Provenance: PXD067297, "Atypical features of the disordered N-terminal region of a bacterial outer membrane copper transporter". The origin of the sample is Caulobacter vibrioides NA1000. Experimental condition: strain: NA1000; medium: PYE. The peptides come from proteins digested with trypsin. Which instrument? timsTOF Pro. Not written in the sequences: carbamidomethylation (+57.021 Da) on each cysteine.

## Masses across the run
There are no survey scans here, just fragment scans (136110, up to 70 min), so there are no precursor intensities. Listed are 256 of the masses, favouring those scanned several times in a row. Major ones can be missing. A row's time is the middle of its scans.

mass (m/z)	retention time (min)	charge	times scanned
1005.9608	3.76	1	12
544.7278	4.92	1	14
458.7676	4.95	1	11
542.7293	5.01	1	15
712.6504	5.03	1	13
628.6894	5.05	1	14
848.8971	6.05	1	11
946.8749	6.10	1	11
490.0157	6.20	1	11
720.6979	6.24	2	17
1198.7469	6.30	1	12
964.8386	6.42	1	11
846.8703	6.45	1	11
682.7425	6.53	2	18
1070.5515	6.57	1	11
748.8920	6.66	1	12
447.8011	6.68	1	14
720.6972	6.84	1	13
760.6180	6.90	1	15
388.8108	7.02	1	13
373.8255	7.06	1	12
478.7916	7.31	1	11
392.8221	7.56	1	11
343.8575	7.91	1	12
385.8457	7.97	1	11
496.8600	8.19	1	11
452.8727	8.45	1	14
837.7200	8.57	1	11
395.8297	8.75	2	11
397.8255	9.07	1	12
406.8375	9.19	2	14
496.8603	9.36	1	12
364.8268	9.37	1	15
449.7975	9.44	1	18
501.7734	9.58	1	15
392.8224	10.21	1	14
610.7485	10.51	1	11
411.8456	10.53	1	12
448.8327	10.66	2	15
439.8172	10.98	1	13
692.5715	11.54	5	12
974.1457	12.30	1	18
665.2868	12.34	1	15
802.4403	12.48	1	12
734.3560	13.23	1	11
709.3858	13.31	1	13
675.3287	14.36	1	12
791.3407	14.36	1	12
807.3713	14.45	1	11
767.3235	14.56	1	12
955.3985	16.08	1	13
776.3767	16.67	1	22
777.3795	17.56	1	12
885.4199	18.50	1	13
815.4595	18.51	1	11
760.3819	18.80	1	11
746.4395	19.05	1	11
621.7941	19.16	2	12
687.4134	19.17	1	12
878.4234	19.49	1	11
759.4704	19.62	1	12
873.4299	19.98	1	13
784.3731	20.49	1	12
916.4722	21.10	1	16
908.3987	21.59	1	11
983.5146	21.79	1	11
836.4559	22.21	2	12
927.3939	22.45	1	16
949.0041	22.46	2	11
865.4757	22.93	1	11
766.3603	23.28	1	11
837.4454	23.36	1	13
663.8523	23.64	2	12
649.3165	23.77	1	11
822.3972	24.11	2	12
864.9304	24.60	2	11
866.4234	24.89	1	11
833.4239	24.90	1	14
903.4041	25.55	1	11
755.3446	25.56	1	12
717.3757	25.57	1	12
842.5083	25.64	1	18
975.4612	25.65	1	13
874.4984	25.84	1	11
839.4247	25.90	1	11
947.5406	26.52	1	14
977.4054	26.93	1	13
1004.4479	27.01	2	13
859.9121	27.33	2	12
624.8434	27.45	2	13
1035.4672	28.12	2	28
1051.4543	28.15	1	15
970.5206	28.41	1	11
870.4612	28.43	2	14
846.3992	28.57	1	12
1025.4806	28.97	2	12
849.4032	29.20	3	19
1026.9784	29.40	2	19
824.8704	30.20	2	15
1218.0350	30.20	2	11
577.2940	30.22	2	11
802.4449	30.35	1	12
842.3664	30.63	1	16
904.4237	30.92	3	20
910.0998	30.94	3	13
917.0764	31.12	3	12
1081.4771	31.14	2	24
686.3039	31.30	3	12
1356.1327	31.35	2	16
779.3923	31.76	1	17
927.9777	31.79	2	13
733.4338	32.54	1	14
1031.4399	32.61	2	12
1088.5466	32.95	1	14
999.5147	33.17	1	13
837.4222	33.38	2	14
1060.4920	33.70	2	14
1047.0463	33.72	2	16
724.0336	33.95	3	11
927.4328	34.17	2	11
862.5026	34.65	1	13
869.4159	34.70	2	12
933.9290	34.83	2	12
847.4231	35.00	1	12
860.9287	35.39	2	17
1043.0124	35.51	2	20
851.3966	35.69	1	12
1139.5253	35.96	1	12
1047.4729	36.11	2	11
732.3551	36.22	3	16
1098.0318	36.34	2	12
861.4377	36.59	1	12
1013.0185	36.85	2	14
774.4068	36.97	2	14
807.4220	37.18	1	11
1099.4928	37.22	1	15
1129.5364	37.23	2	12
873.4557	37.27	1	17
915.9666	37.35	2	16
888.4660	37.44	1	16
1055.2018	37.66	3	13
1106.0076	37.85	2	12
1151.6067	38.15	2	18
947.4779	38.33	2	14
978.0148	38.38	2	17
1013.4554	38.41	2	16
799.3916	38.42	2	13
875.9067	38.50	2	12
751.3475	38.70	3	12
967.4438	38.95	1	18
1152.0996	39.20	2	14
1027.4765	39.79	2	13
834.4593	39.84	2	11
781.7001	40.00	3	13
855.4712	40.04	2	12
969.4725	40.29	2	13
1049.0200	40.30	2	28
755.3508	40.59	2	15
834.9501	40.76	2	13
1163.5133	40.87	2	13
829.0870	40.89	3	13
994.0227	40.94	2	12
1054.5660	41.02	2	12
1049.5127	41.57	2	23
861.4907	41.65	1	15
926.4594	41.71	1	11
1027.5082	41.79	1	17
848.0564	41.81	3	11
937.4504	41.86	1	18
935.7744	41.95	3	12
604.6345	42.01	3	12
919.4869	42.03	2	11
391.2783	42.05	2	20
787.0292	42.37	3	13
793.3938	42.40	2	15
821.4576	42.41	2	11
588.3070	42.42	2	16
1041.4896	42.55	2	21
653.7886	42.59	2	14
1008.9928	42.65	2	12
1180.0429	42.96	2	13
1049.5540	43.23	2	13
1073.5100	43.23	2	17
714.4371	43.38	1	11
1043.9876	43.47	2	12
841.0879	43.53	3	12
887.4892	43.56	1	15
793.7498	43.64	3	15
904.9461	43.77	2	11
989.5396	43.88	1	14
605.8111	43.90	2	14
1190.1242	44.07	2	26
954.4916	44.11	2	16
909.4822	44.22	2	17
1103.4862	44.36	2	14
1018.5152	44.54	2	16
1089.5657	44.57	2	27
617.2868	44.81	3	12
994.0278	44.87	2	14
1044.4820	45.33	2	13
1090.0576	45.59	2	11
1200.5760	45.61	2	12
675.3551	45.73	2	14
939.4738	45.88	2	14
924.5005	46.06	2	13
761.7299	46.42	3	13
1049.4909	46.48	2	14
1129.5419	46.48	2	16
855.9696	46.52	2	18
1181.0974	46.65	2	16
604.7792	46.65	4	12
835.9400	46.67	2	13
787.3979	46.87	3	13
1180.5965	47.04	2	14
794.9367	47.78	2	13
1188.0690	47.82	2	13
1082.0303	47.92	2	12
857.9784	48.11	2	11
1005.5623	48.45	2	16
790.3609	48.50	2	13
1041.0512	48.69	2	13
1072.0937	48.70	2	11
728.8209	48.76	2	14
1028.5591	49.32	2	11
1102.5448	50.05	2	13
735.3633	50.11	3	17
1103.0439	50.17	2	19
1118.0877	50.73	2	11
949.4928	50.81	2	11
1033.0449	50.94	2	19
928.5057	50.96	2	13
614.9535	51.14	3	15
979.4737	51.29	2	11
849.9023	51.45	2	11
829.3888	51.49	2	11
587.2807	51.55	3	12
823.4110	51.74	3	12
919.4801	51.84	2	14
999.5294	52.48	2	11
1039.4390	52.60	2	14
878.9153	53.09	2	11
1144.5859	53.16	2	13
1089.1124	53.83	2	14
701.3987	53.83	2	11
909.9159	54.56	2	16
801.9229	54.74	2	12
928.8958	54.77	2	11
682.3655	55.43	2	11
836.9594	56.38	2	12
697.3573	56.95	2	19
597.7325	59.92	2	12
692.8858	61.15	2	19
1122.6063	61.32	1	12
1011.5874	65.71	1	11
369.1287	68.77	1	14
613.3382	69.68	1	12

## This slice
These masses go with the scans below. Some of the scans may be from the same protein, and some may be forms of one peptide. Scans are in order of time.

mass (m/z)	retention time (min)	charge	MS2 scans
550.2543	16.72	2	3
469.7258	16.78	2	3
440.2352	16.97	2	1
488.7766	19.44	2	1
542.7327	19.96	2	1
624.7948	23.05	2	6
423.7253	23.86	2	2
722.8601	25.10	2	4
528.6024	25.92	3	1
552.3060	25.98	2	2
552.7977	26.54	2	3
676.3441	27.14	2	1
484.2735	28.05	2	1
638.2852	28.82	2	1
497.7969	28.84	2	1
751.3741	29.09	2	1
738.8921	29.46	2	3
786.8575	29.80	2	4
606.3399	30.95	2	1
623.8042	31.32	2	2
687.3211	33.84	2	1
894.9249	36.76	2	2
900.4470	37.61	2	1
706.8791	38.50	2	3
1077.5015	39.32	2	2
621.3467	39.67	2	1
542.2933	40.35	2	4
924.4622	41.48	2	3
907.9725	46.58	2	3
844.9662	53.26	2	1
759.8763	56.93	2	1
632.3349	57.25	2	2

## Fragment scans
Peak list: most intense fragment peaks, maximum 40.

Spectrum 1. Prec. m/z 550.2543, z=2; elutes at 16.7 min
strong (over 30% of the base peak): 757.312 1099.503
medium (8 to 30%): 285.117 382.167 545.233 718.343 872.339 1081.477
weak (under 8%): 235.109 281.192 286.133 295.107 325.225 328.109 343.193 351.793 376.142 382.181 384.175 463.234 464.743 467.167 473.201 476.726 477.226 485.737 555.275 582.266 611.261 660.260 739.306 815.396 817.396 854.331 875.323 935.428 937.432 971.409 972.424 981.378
Suggested sequence: KVDPDYPHE - confident
From: Signal recognition particle receptor FtsY (ftsY, A0A0H3CEE0)
Fragment matches: y2+ at 285.117, b3+ at 343.193, y3+ at 382.167, int. PDYP at 473.201, b8++ at 476.726, y4+ at 545.233, b5+ at 555.275, y5+ at 660.260, b6+ at 718.343, y6-H2O+ at 739.306, y6+ at 757.312, b7+ at 815.396, y7-H2O+ at 854.331, y7+ at 872.339, b8-NH3+ at 935.428, y8+ at 971.409, precursor+ at 1099.503

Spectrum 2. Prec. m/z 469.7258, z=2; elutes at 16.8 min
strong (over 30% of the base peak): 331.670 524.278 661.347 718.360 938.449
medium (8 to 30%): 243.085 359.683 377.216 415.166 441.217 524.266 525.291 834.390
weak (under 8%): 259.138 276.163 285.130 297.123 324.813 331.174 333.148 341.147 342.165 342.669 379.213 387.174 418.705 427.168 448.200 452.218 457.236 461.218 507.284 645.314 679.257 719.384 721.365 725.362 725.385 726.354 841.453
Suggested sequence: GYGHFTTR - confident
From: Sulfite reductase, beta subunit (cysI, A0A0H3C5T3)
Fragment matches: y2-NH3+ at 259.138, y2+ at 276.163, y5++ at 331.174, y6++ at 359.683, y3+ at 377.216, a4+ at 387.174, b4+ at 415.166, y7++ at 441.217, precursor-NH3++ at 461.218, y4+ at 524.278, y5+ at 661.347, y6+ at 718.360, precursor+ at 938.449

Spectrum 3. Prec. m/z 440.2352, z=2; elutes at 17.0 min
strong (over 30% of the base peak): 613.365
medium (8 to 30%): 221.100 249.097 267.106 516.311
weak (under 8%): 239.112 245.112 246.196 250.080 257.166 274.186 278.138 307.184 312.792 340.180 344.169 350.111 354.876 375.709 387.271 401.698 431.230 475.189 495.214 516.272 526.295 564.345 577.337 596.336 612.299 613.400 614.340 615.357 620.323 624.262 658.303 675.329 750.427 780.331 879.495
Suggested sequence: EHPELVR - confident
From: ABC transporter-associated protein SufB (sufB, A0A0H3C9H3)
Fragment matches: a2+ at 239.112, b2-H2O+ at 249.097, b2+ at 267.106, y2+ at 274.186, y5++ at 307.184, y3+ at 387.271, precursor-H2O++ at 431.230, b4-H2O+ at 475.189, y4+ at 516.311, y5-NH3+ at 596.336, y5+ at 613.365, y6+ at 750.427

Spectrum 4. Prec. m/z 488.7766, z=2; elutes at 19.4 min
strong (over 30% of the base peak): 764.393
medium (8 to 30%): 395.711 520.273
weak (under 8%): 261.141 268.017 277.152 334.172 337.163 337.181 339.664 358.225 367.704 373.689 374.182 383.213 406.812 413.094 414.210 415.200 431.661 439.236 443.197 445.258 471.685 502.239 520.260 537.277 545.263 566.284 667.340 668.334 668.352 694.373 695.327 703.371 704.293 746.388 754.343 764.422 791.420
Suggested sequence: VLPFHAHR - confident
From: Pirin-like protein CC_3178 (CC_3178, P58114)
Fragment matches: y5++ at 334.172, y6-NH3++ at 374.182, y3+ at 383.213, y7++ at 439.236, y4+ at 520.273, y5+ at 667.340, y6+ at 764.393

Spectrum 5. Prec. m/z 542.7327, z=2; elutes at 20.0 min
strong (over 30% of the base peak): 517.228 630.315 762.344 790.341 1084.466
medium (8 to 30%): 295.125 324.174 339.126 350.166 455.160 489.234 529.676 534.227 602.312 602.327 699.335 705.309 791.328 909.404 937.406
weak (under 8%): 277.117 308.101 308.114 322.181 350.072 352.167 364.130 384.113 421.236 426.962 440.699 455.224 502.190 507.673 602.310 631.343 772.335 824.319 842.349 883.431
Suggested sequence: GGQHHICFE - confident
From: Methylmalonyl CoA epimerase (CCNA_02011, A0A0H3C7Z1)
Fragment matches: y2-H2O+ at 277.117, y2+ at 295.125, y3+ at 455.160, a5+ at 489.234, b5+ at 517.228, precursor-NH3++ at 534.227, a6+ at 602.312, b6+ at 630.315, y5+ at 705.309, a7+ at 762.344, b7-H2O+ at 772.335, b7+ at 790.341, y6+ at 842.349, b8+ at 937.406, precursor+ at 1084.466

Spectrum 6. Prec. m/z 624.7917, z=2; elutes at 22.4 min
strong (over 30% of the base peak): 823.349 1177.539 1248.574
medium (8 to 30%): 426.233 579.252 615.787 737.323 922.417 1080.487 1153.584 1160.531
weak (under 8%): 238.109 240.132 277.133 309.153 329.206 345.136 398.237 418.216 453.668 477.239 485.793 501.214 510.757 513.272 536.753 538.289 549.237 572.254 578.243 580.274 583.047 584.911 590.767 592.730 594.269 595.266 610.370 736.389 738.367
Suggested sequence: APGTVSSACGWR - confident
From: Ferrochelatase (hemH, B8GW40)
Fragment matches: b4-H2O+ at 309.153, a5+ at 398.237, y3+ at 418.216, b5+ at 426.233, y4+ at 578.243, precursor-H2O++ at 615.787, y7+ at 823.349, y8+ at 922.417, y10+ at 1080.487, y11+ at 1177.539, precursor+ at 1248.574

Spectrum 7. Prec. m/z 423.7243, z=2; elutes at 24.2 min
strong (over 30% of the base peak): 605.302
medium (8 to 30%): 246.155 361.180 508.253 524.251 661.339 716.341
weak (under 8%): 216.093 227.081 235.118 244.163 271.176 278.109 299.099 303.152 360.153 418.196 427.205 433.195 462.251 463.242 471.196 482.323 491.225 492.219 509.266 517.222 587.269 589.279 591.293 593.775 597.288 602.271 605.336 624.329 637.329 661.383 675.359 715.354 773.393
Suggested sequence: LQPFDAR - confident
From: Signal recognition particle receptor FtsY (ftsY, A0A0H3CEE0)
Fragment matches: y2+ at 246.155, y5++ at 303.152, int. PFD at 360.153, y3+ at 361.180, y4-NH3+ at 491.225, y4+ at 508.253, y5+ at 605.302, y6-H2O+ at 715.354, y6-NH3+ at 716.341

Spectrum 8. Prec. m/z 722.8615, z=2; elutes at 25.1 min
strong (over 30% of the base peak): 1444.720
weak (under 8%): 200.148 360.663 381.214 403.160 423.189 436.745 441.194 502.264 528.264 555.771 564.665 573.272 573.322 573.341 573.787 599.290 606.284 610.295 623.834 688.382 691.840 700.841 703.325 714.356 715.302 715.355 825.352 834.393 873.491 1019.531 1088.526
Suggested sequence: WIGPSTDDEIRR - fairly confident
From: Ferrochelatase (hemH, B8GW40)
Fragment matches: y10++ at 573.272, y4+ at 573.341, y5+ at 688.382, precursor-NH3++ at 714.356, y9+ at 1088.526, precursor+ at 1444.720

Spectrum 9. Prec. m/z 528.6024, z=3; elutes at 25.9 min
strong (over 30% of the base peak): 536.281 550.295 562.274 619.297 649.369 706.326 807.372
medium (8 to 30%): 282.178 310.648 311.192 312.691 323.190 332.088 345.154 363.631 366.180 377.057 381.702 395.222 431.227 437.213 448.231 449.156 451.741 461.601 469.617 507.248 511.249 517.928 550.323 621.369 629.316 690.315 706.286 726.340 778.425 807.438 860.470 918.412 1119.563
Suggested sequence: VDLHAIQTSGNCIR - confident
From: Sulfite reductase, beta subunit (cysI, A0A0H3C5T3)
Fragment matches: y6-NH3++ at 345.154, b8-NH3++ at 431.227, int. DLHA at 437.213, y3+ at 448.231, b5+ at 536.281, y4+ at 562.274, y5+ at 619.297, a6+ at 621.369, b6+ at 649.369, y6+ at 706.326, y7+ at 807.372, b8-H2O+ at 860.470, y8-NH3+ at 918.412, y10+ at 1119.563

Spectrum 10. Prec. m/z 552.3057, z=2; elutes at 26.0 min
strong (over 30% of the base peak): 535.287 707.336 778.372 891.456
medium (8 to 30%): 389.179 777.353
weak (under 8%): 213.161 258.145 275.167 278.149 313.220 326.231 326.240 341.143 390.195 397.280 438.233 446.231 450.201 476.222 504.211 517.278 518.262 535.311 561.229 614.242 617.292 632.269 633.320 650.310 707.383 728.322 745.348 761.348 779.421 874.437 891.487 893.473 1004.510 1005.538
Suggested sequence: VILAGDPYQK - confident
From: Ferrochelatase (hemH, B8GW40)
Fragment matches: b2+ at 213.161, y2-NH3+ at 258.145, y2+ at 275.167, b3+ at 326.240, int. AGDP at 341.143, int. PYQ at 389.179, b4+ at 397.280, y3+ at 438.233, y8++ at 446.231, int. DPYQ at 504.211, y4-H2O+ at 517.278, y4-NH3+ at 518.262, y4+ at 535.287, y5+ at 650.310, y6+ at 707.336, y7-NH3+ at 761.348, y7+ at 778.372, y8-NH3+ at 874.437, y8+ at 891.456

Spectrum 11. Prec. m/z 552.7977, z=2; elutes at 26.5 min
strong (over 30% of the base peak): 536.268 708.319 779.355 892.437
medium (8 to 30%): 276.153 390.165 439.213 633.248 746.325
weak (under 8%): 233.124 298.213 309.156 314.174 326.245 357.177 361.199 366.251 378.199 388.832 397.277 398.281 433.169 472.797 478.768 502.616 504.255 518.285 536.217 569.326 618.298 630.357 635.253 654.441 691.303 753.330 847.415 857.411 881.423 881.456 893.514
Against scan 10, the neutral mass is about 0.98 Da heavier. Recurring here: scan 10's b3+ and b4+. Moved by the same mass: scan 10's y2+ to 276.153, y3+ to 439.213, y4+ to 536.268, y6+ to 708.319, y7+ to 779.355.
Suggested sequence: VILAGDPYQ(deam)K - confident
From: Ferrochelatase (hemH, B8GW40)
Fragment matches: y2+ at 276.153, int. ILA at 298.213, b3+ at 326.245, int. LAGD at 357.177, int. PYQ(deam) at 390.165, b4+ at 397.277, int. GDPY at 433.169, y3+ at 439.213, y4+ at 536.268, b6+ at 569.326, y6-NH3+ at 691.303, y6+ at 708.319, y7+ at 779.355, y8+ at 892.437

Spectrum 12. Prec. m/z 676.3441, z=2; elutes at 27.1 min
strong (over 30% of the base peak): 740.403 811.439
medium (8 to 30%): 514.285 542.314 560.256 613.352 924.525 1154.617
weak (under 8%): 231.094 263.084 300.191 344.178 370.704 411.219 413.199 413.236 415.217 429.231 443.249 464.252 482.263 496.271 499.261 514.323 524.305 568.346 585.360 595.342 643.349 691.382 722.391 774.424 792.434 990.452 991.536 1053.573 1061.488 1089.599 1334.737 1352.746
Suggested sequence: LNHVGVATPSIDE - leaning
From: Methylmalonyl CoA epimerase (CCNA_02011, A0A0H3C7Z1), if the peptide is right
Fragment matches: y2+ at 263.084, b4+ at 464.252, y5+ at 560.256, b7+ at 691.382, b8-H2O+ at 774.424, b8+ at 792.434, b11+ at 1089.599

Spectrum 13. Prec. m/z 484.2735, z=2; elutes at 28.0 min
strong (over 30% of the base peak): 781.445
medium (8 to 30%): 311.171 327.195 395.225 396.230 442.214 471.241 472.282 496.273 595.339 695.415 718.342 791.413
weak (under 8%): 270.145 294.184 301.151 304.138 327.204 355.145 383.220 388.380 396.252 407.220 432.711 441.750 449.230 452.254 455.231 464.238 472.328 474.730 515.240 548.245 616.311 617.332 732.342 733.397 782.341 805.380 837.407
Suggested sequence: SVSVVTTFK - confident
From: ABC transporter-associated protein SufB (sufB, A0A0H3C9H3)
Fragment matches: y2+ at 294.184, y3+ at 395.225, b5+ at 472.282, y4+ at 496.273, y5+ at 595.339, y7+ at 781.445

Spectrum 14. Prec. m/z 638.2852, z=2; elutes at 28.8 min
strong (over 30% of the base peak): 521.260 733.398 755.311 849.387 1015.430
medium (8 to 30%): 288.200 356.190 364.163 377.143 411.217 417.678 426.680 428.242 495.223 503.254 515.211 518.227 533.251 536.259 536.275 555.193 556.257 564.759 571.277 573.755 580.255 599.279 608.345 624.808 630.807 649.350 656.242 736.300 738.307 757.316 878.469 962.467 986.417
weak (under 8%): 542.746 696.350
Suggested sequence: DCAAHTVPYIE - confident
From: ABC transporter-associated protein SufB (sufB, A0A0H3C9H3)
Fragment matches: b8-H2O++ at 417.678, b8++ at 426.680, y4-H2O+ at 503.254, y4+ at 521.260, b5+ at 555.193, b10++ at 564.759, b6+ at 656.242, b7+ at 755.311, b9+ at 1015.430

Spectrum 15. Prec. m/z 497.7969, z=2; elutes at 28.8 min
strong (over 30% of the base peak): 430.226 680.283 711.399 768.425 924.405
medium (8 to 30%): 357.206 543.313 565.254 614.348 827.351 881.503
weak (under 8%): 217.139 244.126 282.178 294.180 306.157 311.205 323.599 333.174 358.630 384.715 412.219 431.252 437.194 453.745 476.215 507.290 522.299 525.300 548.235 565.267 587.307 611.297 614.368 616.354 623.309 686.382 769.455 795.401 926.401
Suggested sequence: ILGPALPADK - confident
From: Sulfite reductase, beta subunit (cysI, A0A0H3C5T3)
Fragment matches: y2-H2O+ at 244.126, int. PAL at 282.178, y3+ at 333.174, y8++ at 384.715, y4-H2O+ at 412.219, y4+ at 430.226, y5-H2O+ at 525.300, y5+ at 543.313, y6+ at 614.348, y7+ at 711.399, y8+ at 768.425, y9+ at 881.503
Probable co-eluting peptide: APFDQMMR (2+), giving y2+ at 306.157, y3+ at 437.194, y4+ at 565.254, y5+ at 680.283, y6+ at 827.351, y7+ at 924.405

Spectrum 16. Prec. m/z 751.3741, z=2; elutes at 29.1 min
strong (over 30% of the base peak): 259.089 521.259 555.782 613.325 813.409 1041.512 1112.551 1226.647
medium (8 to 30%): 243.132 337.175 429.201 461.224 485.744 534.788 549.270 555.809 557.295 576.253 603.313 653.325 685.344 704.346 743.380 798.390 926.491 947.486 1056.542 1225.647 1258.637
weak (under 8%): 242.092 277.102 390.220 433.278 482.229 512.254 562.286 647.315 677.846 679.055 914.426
Suggested sequence: KALDQEQLDALEE - confident
From: Signal recognition particle receptor FtsY (ftsY, A0A0H3CEE0)
Fragment matches: int. LE at 243.132, y2-H2O+ at 259.089, y2+ at 277.102, int. DALE at 429.201, y4+ at 461.224, b9-H2O++ at 512.254, b9++ at 521.259, y5+ at 576.253, b11++ at 613.325, b12++ at 677.846, b6+ at 685.344, b7+ at 813.409, b8+ at 926.491, b9+ at 1041.512, b10+ at 1112.551, b11+ at 1225.647

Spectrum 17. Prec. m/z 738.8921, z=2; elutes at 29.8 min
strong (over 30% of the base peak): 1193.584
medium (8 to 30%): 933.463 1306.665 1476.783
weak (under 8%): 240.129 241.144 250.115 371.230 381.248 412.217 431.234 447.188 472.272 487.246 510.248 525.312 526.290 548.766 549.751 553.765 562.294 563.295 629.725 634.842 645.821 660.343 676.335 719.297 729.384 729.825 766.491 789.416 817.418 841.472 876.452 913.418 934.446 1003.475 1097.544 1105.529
Suggested sequence: VAIPYGSLNSTQAR - confident
From: Sulfite reductase, beta subunit (cysI, A0A0H3C5T3)
Fragment matches: b4+ at 381.248, y10++ at 548.766, y5+ at 562.294, y6+ at 676.335, y7+ at 789.416, y8+ at 876.452, y9+ at 933.463, y11+ at 1193.584, y12+ at 1306.665

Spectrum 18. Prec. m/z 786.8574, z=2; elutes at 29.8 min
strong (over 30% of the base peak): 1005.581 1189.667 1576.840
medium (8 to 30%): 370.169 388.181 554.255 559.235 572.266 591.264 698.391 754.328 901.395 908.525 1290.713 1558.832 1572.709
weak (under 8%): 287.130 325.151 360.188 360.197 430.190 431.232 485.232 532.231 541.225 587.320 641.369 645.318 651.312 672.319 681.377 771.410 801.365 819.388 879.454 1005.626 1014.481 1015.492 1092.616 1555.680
Suggested sequence: LSDDQLFYCQQR - fairly confident
From: ABC transporter-associated protein SufB (sufB, A0A0H3C9H3)
Fragment matches: y3+ at 431.232, b5-H2O+ at 541.225, b5+ at 559.235, y4+ at 591.264, b6+ at 672.319, y5+ at 754.328, b7+ at 819.388, y6+ at 901.395, y7+ at 1014.481, y7+ 13C at 1015.492, precursor+ at 1572.709

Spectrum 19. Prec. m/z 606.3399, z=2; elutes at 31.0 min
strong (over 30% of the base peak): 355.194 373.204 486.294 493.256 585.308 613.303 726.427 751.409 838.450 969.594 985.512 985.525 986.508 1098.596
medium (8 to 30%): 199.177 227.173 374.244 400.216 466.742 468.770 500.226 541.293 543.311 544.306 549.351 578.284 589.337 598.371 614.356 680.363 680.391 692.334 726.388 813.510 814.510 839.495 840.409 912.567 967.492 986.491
Suggested sequence: LLFSAHGLPEK - confident
From: Ferrochelatase (hemH, B8GW40)
Fragment matches: a2+ at 199.177, b2+ at 227.173, y3-H2O+ at 355.194, y3+ at 373.204, b3+ at 374.244, b9++ at 468.770, y4+ at 486.294, y9++ at 493.256, y10-NH3++ at 541.293, y5+ at 543.311, y6+ at 680.363, b7+ at 726.388, y7+ at 751.409, y8+ at 838.450, y9-H2O+ at 967.492, y9+ at 985.512, y10+ at 1098.596

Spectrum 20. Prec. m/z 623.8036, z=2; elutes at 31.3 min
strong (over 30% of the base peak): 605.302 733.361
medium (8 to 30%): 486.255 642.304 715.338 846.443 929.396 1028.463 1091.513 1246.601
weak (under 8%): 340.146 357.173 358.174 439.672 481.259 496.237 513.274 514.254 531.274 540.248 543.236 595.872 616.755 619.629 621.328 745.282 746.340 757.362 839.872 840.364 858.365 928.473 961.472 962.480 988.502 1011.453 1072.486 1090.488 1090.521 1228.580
Suggested sequence: GVEDLQPFDAR - confident
From: Signal recognition particle receptor FtsY (ftsY, A0A0H3CEE0)
Fragment matches: y6-H2O++ at 358.174, a5+ at 486.255, b5-H2O+ at 496.237, b5+ at 514.254, y5+ at 605.302, b6+ at 642.304, y6-H2O+ at 715.338, y6+ at 733.361, y7+ at 846.443, y8+ at 961.472, y8+ 13C at 962.480, b10+ at 1072.486, y9+ at 1090.521, precursor+ at 1246.601

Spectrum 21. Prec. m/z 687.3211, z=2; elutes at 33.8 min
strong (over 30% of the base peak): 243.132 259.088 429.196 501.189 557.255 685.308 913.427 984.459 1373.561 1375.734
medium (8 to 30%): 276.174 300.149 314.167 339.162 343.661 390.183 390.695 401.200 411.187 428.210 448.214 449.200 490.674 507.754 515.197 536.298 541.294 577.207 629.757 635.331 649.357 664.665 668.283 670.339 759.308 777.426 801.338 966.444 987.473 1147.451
Compared with scan 16, the neutral mass is about 128.11 Da lighter. Moved by the same mass: that scan's b7+ to 685.308 (b6+ here), b9+ to 913.427 (b8+ here), b10+ to 984.459 (b9+ here).
Suggested sequence: ALDQEQLDALEE - fairly confident
From: Signal recognition particle receptor FtsY (ftsY, A0A0H3CEE0)
Fragment matches: y2-H2O+ at 259.088, b3+ at 300.149, int. ALE at 314.167, y3+ at 390.183, b4-NH3+ at 411.187, b4+ at 428.210, int. DALE at 429.196, int. DQEQ at 501.189, b5+ at 557.255, b6-NH3+ at 668.283, b6+ at 685.308, b8+ at 913.427, b9-H2O+ at 966.444, b9+ at 984.459

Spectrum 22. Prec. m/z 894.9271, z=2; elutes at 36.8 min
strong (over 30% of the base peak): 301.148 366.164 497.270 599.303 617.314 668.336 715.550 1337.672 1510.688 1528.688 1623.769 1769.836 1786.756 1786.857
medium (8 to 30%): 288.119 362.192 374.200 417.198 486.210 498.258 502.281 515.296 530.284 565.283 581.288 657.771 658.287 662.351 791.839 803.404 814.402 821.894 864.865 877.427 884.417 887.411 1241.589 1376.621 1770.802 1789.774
Suggested sequence: MTDTTAPEAGAPAAAAGGAR with an M+2 precursor - tentative; or VM(ox)AVNLDSLMHCARR - doubtful
Another sequence also explains some of the peaks.
From: Small ribosomal subunit protein bS18 (rpsR, B8GVN5), if the peptide is right
Fragment matches (first sequence): y6+ at 502.281

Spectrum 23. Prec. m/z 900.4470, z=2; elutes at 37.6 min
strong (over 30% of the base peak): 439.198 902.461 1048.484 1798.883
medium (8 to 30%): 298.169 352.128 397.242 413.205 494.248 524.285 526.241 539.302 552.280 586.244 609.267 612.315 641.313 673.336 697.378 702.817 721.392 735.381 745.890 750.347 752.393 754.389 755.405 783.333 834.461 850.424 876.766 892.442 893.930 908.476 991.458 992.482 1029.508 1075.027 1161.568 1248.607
Suggested sequence: FYQLSLGGSGAEDASIGK - fairly confident
From: Sulfite reductase, beta subunit (cysI, A0A0H3C5T3)
Fragment matches: b3+ at 439.198, a4+ at 524.285, b4+ at 552.280, b6+ at 752.393, y11+ at 991.458, b10-H2O+ at 992.482, y12+ at 1048.484, y13+ at 1161.568, y14+ at 1248.607

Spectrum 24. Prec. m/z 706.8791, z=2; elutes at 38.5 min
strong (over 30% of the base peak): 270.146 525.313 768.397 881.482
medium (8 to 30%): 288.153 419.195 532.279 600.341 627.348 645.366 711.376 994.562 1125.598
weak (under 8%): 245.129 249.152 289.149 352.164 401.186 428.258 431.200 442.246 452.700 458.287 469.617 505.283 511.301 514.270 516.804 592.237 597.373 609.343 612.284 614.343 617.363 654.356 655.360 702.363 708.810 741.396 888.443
Suggested sequence: STVMLLGGEPVGPR - confident
From: Pirin-like protein CC_3178 (CC_3178, P58114)
Fragment matches: int. ML at 245.129, b3-H2O+ at 270.146, b3+ at 288.153, b4-H2O+ at 401.186, b4+ at 419.195, y4+ at 428.258, b5-H2O+ at 514.270, y5+ at 525.313, b5+ at 532.279, a6+ at 617.363, b6-H2O+ at 627.348, b6+ at 645.366, y6+ at 654.356, y7+ at 711.376, b8-H2O+ at 741.396, y8+ at 768.397, y9+ at 881.482, b9+ at 888.443, y10+ at 994.562, y11+ at 1125.598

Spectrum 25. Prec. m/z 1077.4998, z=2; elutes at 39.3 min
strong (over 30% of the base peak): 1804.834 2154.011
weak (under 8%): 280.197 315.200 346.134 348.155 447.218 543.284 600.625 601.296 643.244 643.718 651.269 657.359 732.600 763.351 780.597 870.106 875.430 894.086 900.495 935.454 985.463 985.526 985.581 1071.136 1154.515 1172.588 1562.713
Suggested sequence: VSYPPIDYQDTYYYAAPK - fairly confident
From: ABC transporter-associated protein SufB (sufB, A0A0H3C9H3)
Fragment matches: y3+ at 315.200, int. SYP at 348.155, b4+ at 447.218, b6+ at 657.359, y7+ at 875.430, b8+ at 935.454, y15+ at 1804.834, precursor+ at 2154.011

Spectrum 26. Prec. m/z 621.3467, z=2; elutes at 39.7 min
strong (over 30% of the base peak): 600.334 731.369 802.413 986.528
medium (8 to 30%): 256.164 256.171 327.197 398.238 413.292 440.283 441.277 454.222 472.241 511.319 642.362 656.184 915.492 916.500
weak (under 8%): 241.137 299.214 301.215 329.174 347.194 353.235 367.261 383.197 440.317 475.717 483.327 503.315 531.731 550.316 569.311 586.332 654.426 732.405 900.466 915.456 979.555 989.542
Suggested sequence: AALALAMPGVEAK - confident
From: Ferrochelatase (hemH, B8GW40)
Fragment matches: b3+ at 256.164, b4+ at 327.197, y3-H2O+ at 329.174, y3+ at 347.194, b5+ at 440.283, a6+ at 483.327, b6+ at 511.319, y11++ at 550.316, y6+ at 600.334, b7+ at 642.362, y7+ at 731.369, y8+ at 802.413, y9+ at 915.492, y10+ at 986.528

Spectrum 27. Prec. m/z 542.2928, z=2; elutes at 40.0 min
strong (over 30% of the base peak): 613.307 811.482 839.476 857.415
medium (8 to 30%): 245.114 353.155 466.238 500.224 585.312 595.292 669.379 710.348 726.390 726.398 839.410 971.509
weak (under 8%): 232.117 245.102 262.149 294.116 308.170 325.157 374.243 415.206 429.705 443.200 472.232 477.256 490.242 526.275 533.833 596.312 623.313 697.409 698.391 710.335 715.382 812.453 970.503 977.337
Relative to scan 19, the neutral mass is about 128.09 Da lighter. Recurring here: that scan's b3+ and b7+. Shifted by that mass: that scan's y3+ to 245.114 (y2+ here), y7+ to 623.313 (y6+ here), y8+ to 710.348 (y7+ here), y9+ to 857.415 (y8+ here), y10+ to 970.503 (y9+ here).
Suggested sequence: LLFSAHGLPE - confident
From: Ferrochelatase (hemH, B8GW40)
Fragment matches: y2+ at 245.114, int. HGL at 308.170, int. SAHG at 353.155, b3+ at 374.243, y6+ at 623.313, b6+ at 669.379, y7+ at 710.348, b7+ at 726.390, a8+ at 811.482, y8-H2O+ at 839.410, b8+ at 839.476, y8+ at 857.415, y9+ at 970.503

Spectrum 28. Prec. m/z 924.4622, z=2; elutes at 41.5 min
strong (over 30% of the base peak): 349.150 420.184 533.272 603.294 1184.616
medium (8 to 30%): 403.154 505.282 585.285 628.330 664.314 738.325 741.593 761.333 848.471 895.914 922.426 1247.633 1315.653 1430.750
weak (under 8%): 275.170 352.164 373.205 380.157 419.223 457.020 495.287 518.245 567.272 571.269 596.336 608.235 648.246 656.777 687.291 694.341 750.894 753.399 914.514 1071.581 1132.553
Suggested sequence: ANYAIMGGGSPLLPETEK - fairly confident
From: Ferrochelatase (hemH, B8GW40)
Fragment matches: b3+ at 349.150, b4-NH3+ at 403.154, b4+ at 420.184, b5+ at 533.272, y5-H2O+ at 585.285, y5+ at 603.294, b6+ at 664.314, b8-NH3+ at 761.333, b10+ at 922.426, b12+ at 1132.553, y12+ at 1184.616, y13+ at 1315.653

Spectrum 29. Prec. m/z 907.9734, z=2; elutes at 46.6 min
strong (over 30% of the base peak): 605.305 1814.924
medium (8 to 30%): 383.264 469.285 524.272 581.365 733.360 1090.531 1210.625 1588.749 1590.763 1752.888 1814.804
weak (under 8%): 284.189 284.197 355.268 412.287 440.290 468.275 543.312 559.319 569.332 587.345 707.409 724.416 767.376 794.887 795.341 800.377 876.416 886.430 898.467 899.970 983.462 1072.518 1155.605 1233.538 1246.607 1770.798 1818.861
Relative to scan 20, the neutral mass is about 568.34 Da heavier. Shared peaks include that scan's y5+, y6+ and y9+. Moved by the same mass: scan 20's b6+ to 1210.625 (b12+ here).
Suggested sequence: LIGVGEGVEDLQPFDAR - fairly confident
From: Signal recognition particle receptor FtsY (ftsY, A0A0H3CEE0)
Fragment matches: b3+ at 284.197, a4+ at 355.268, b4+ at 383.264, b5+ at 440.290, b6+ at 569.332, y5+ at 605.305, b8-H2O+ at 707.409, y6+ at 733.360, y15++ at 794.887, y9-H2O+ at 1072.518, y9+ at 1090.531, b12+ at 1210.625, y11+ at 1246.607, y15+ at 1588.749, precursor+ at 1814.924

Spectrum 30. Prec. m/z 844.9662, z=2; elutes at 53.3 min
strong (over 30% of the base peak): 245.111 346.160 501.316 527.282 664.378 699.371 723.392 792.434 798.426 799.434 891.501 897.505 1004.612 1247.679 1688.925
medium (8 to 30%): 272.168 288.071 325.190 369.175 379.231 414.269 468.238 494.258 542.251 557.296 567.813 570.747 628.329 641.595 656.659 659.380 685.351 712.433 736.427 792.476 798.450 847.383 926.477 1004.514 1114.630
Suggested sequence: VATAVDQLVGAYLNVR - fairly confident
From: Sulfite reductase, beta subunit (cysI, A0A0H3C5T3)
Fragment matches: b4-H2O+ at 325.190, y4+ at 501.316, b6+ at 557.296, y5+ at 664.378, b7+ at 685.351, y7+ at 792.434, b8+ at 798.426, b8+ 13C at 799.434, y8+ at 891.501, b9+ at 897.505, y11+ at 1247.679, precursor+ at 1688.925

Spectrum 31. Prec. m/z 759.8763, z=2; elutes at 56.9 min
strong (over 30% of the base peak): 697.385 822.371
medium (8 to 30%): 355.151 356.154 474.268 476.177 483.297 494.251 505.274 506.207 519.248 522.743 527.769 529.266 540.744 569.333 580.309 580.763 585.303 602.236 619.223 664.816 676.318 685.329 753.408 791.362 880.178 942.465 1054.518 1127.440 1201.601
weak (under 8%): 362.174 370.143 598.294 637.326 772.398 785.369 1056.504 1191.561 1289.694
Suggested sequence: DVLQQLPMEFAVE - leaning
From: ABC transporter-associated protein SufB (sufB, A0A0H3C9H3), if the peptide is right
Fragment matches: b6+ at 697.385, y7+ at 822.371, b9+ at 1054.518, y10+ at 1191.561, b10+ at 1201.601

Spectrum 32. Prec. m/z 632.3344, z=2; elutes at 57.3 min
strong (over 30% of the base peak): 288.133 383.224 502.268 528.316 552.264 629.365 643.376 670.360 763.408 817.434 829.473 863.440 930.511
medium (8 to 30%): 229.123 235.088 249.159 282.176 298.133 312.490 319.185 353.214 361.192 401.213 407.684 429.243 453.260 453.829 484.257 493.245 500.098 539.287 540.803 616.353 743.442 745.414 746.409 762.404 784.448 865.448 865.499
Suggested sequence: GVMITPIAFVSE - confident
From: Ferrochelatase (hemH, B8GW40)
Fragment matches: y2+ at 235.088, b3+ at 288.133, int. TPIA at 383.224, b4+ at 401.213, b5-H2O+ at 484.257, b5+ at 502.268, int. PIAFV at 528.316, y5+ at 552.264, y7+ at 762.404, y8+ at 863.440, b9+ at 930.511

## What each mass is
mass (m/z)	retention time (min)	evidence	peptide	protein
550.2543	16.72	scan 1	KVDPDYPHE	ftsY
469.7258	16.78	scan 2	GYGHFTTR	cysI
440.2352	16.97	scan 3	EHPELVR	sufB
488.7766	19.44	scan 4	VLPFHAHR	CC_3178
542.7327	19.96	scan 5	GGQHHICFE	Methylmalonyl CoA epimerase (A0A0H3C7Z1)
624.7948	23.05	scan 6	APGTVSSACGWR	hemH
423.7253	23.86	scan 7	LQPFDAR	ftsY
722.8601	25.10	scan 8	WIGPSTDDEIRR	hemH
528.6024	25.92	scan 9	VDLHAIQTSGNCIR	cysI
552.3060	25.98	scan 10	VILAGDPYQK	hemH
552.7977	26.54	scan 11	VILAGDPYQ(deam)K	hemH
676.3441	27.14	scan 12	LNHVGVATPSIDE (uncertain)	Methylmalonyl CoA epimerase (A0A0H3C7Z1), if the peptide is right
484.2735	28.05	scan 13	SVSVVTTFK	sufB
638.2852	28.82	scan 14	DCAAHTVPYIE	sufB
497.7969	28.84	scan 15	ILGPALPADK	cysI
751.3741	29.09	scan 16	KALDQEQLDALEE	ftsY
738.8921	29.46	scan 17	VAIPYGSLNSTQAR	cysI
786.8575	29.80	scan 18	LSDDQLFYCQQR	sufB
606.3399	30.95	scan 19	LLFSAHGLPEK	hemH
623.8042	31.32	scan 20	GVEDLQPFDAR	ftsY
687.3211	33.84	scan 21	ALDQEQLDALEE	ftsY
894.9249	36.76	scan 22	MTDTTAPEAGAPAAAAGGAR with an M+2 precursor (uncertain)	rpsR, if the peptide is right
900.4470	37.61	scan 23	FYQLSLGGSGAEDASIGK	cysI
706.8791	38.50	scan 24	STVMLLGGEPVGPR	CC_3178
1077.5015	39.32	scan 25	VSYPPIDYQDTYYYAAPK	sufB
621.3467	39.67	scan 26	AALALAMPGVEAK	hemH
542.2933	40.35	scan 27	LLFSAHGLPE	hemH
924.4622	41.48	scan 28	ANYAIMGGGSPLLPETEK	hemH
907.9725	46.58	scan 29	LIGVGEGVEDLQPFDAR	ftsY
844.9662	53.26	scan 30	VATAVDQLVGAYLNVR	cysI
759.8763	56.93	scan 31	DVLQQLPMEFAVE (uncertain)	sufB, if the peptide is right
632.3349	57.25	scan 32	GVMITPIAFVSE	hemH

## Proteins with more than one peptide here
- Scans 1, 7, 16, 20, 21 and 29: 6 peptides of Signal recognition particle receptor FtsY (ftsY, A0A0H3CEE0). These scans cover residues 37-49, 222-230 and 286-302 of its 313 residues.
- Scans 2, 9, 15, 17, 23 and 30: 6 peptides of Sulfite reductase, beta subunit (cysI, A0A0H3C5T3). These scans cover residues 56-69, 81-88, 111-124 and 482-525 of its 552 residues.
- Scans 3, 13, 14, 18 and 25: 5 peptides of ABC transporter-associated protein SufB (sufB, A0A0H3C9H3). These scans cover residues 74-91, 140-148, 167-173, 407-417 and 434-445 of its 489 residues. Scan 31 may belong here too.
- Scans 4 and 24: 2 peptides of Pirin-like protein CC_3178 (CC_3178, P58114). These scans cover residues 21-28 and 234-247 of its 288 residues.
- Scans 6, 8, 10, 11, 19, 26, 27, 28 and 32: 8 peptides of Ferrochelatase (hemH, B8GW40). These scans cover residues 59-76, 83-95, 188-208, 240-251, 258-269 and 320-331 of its 347 residues.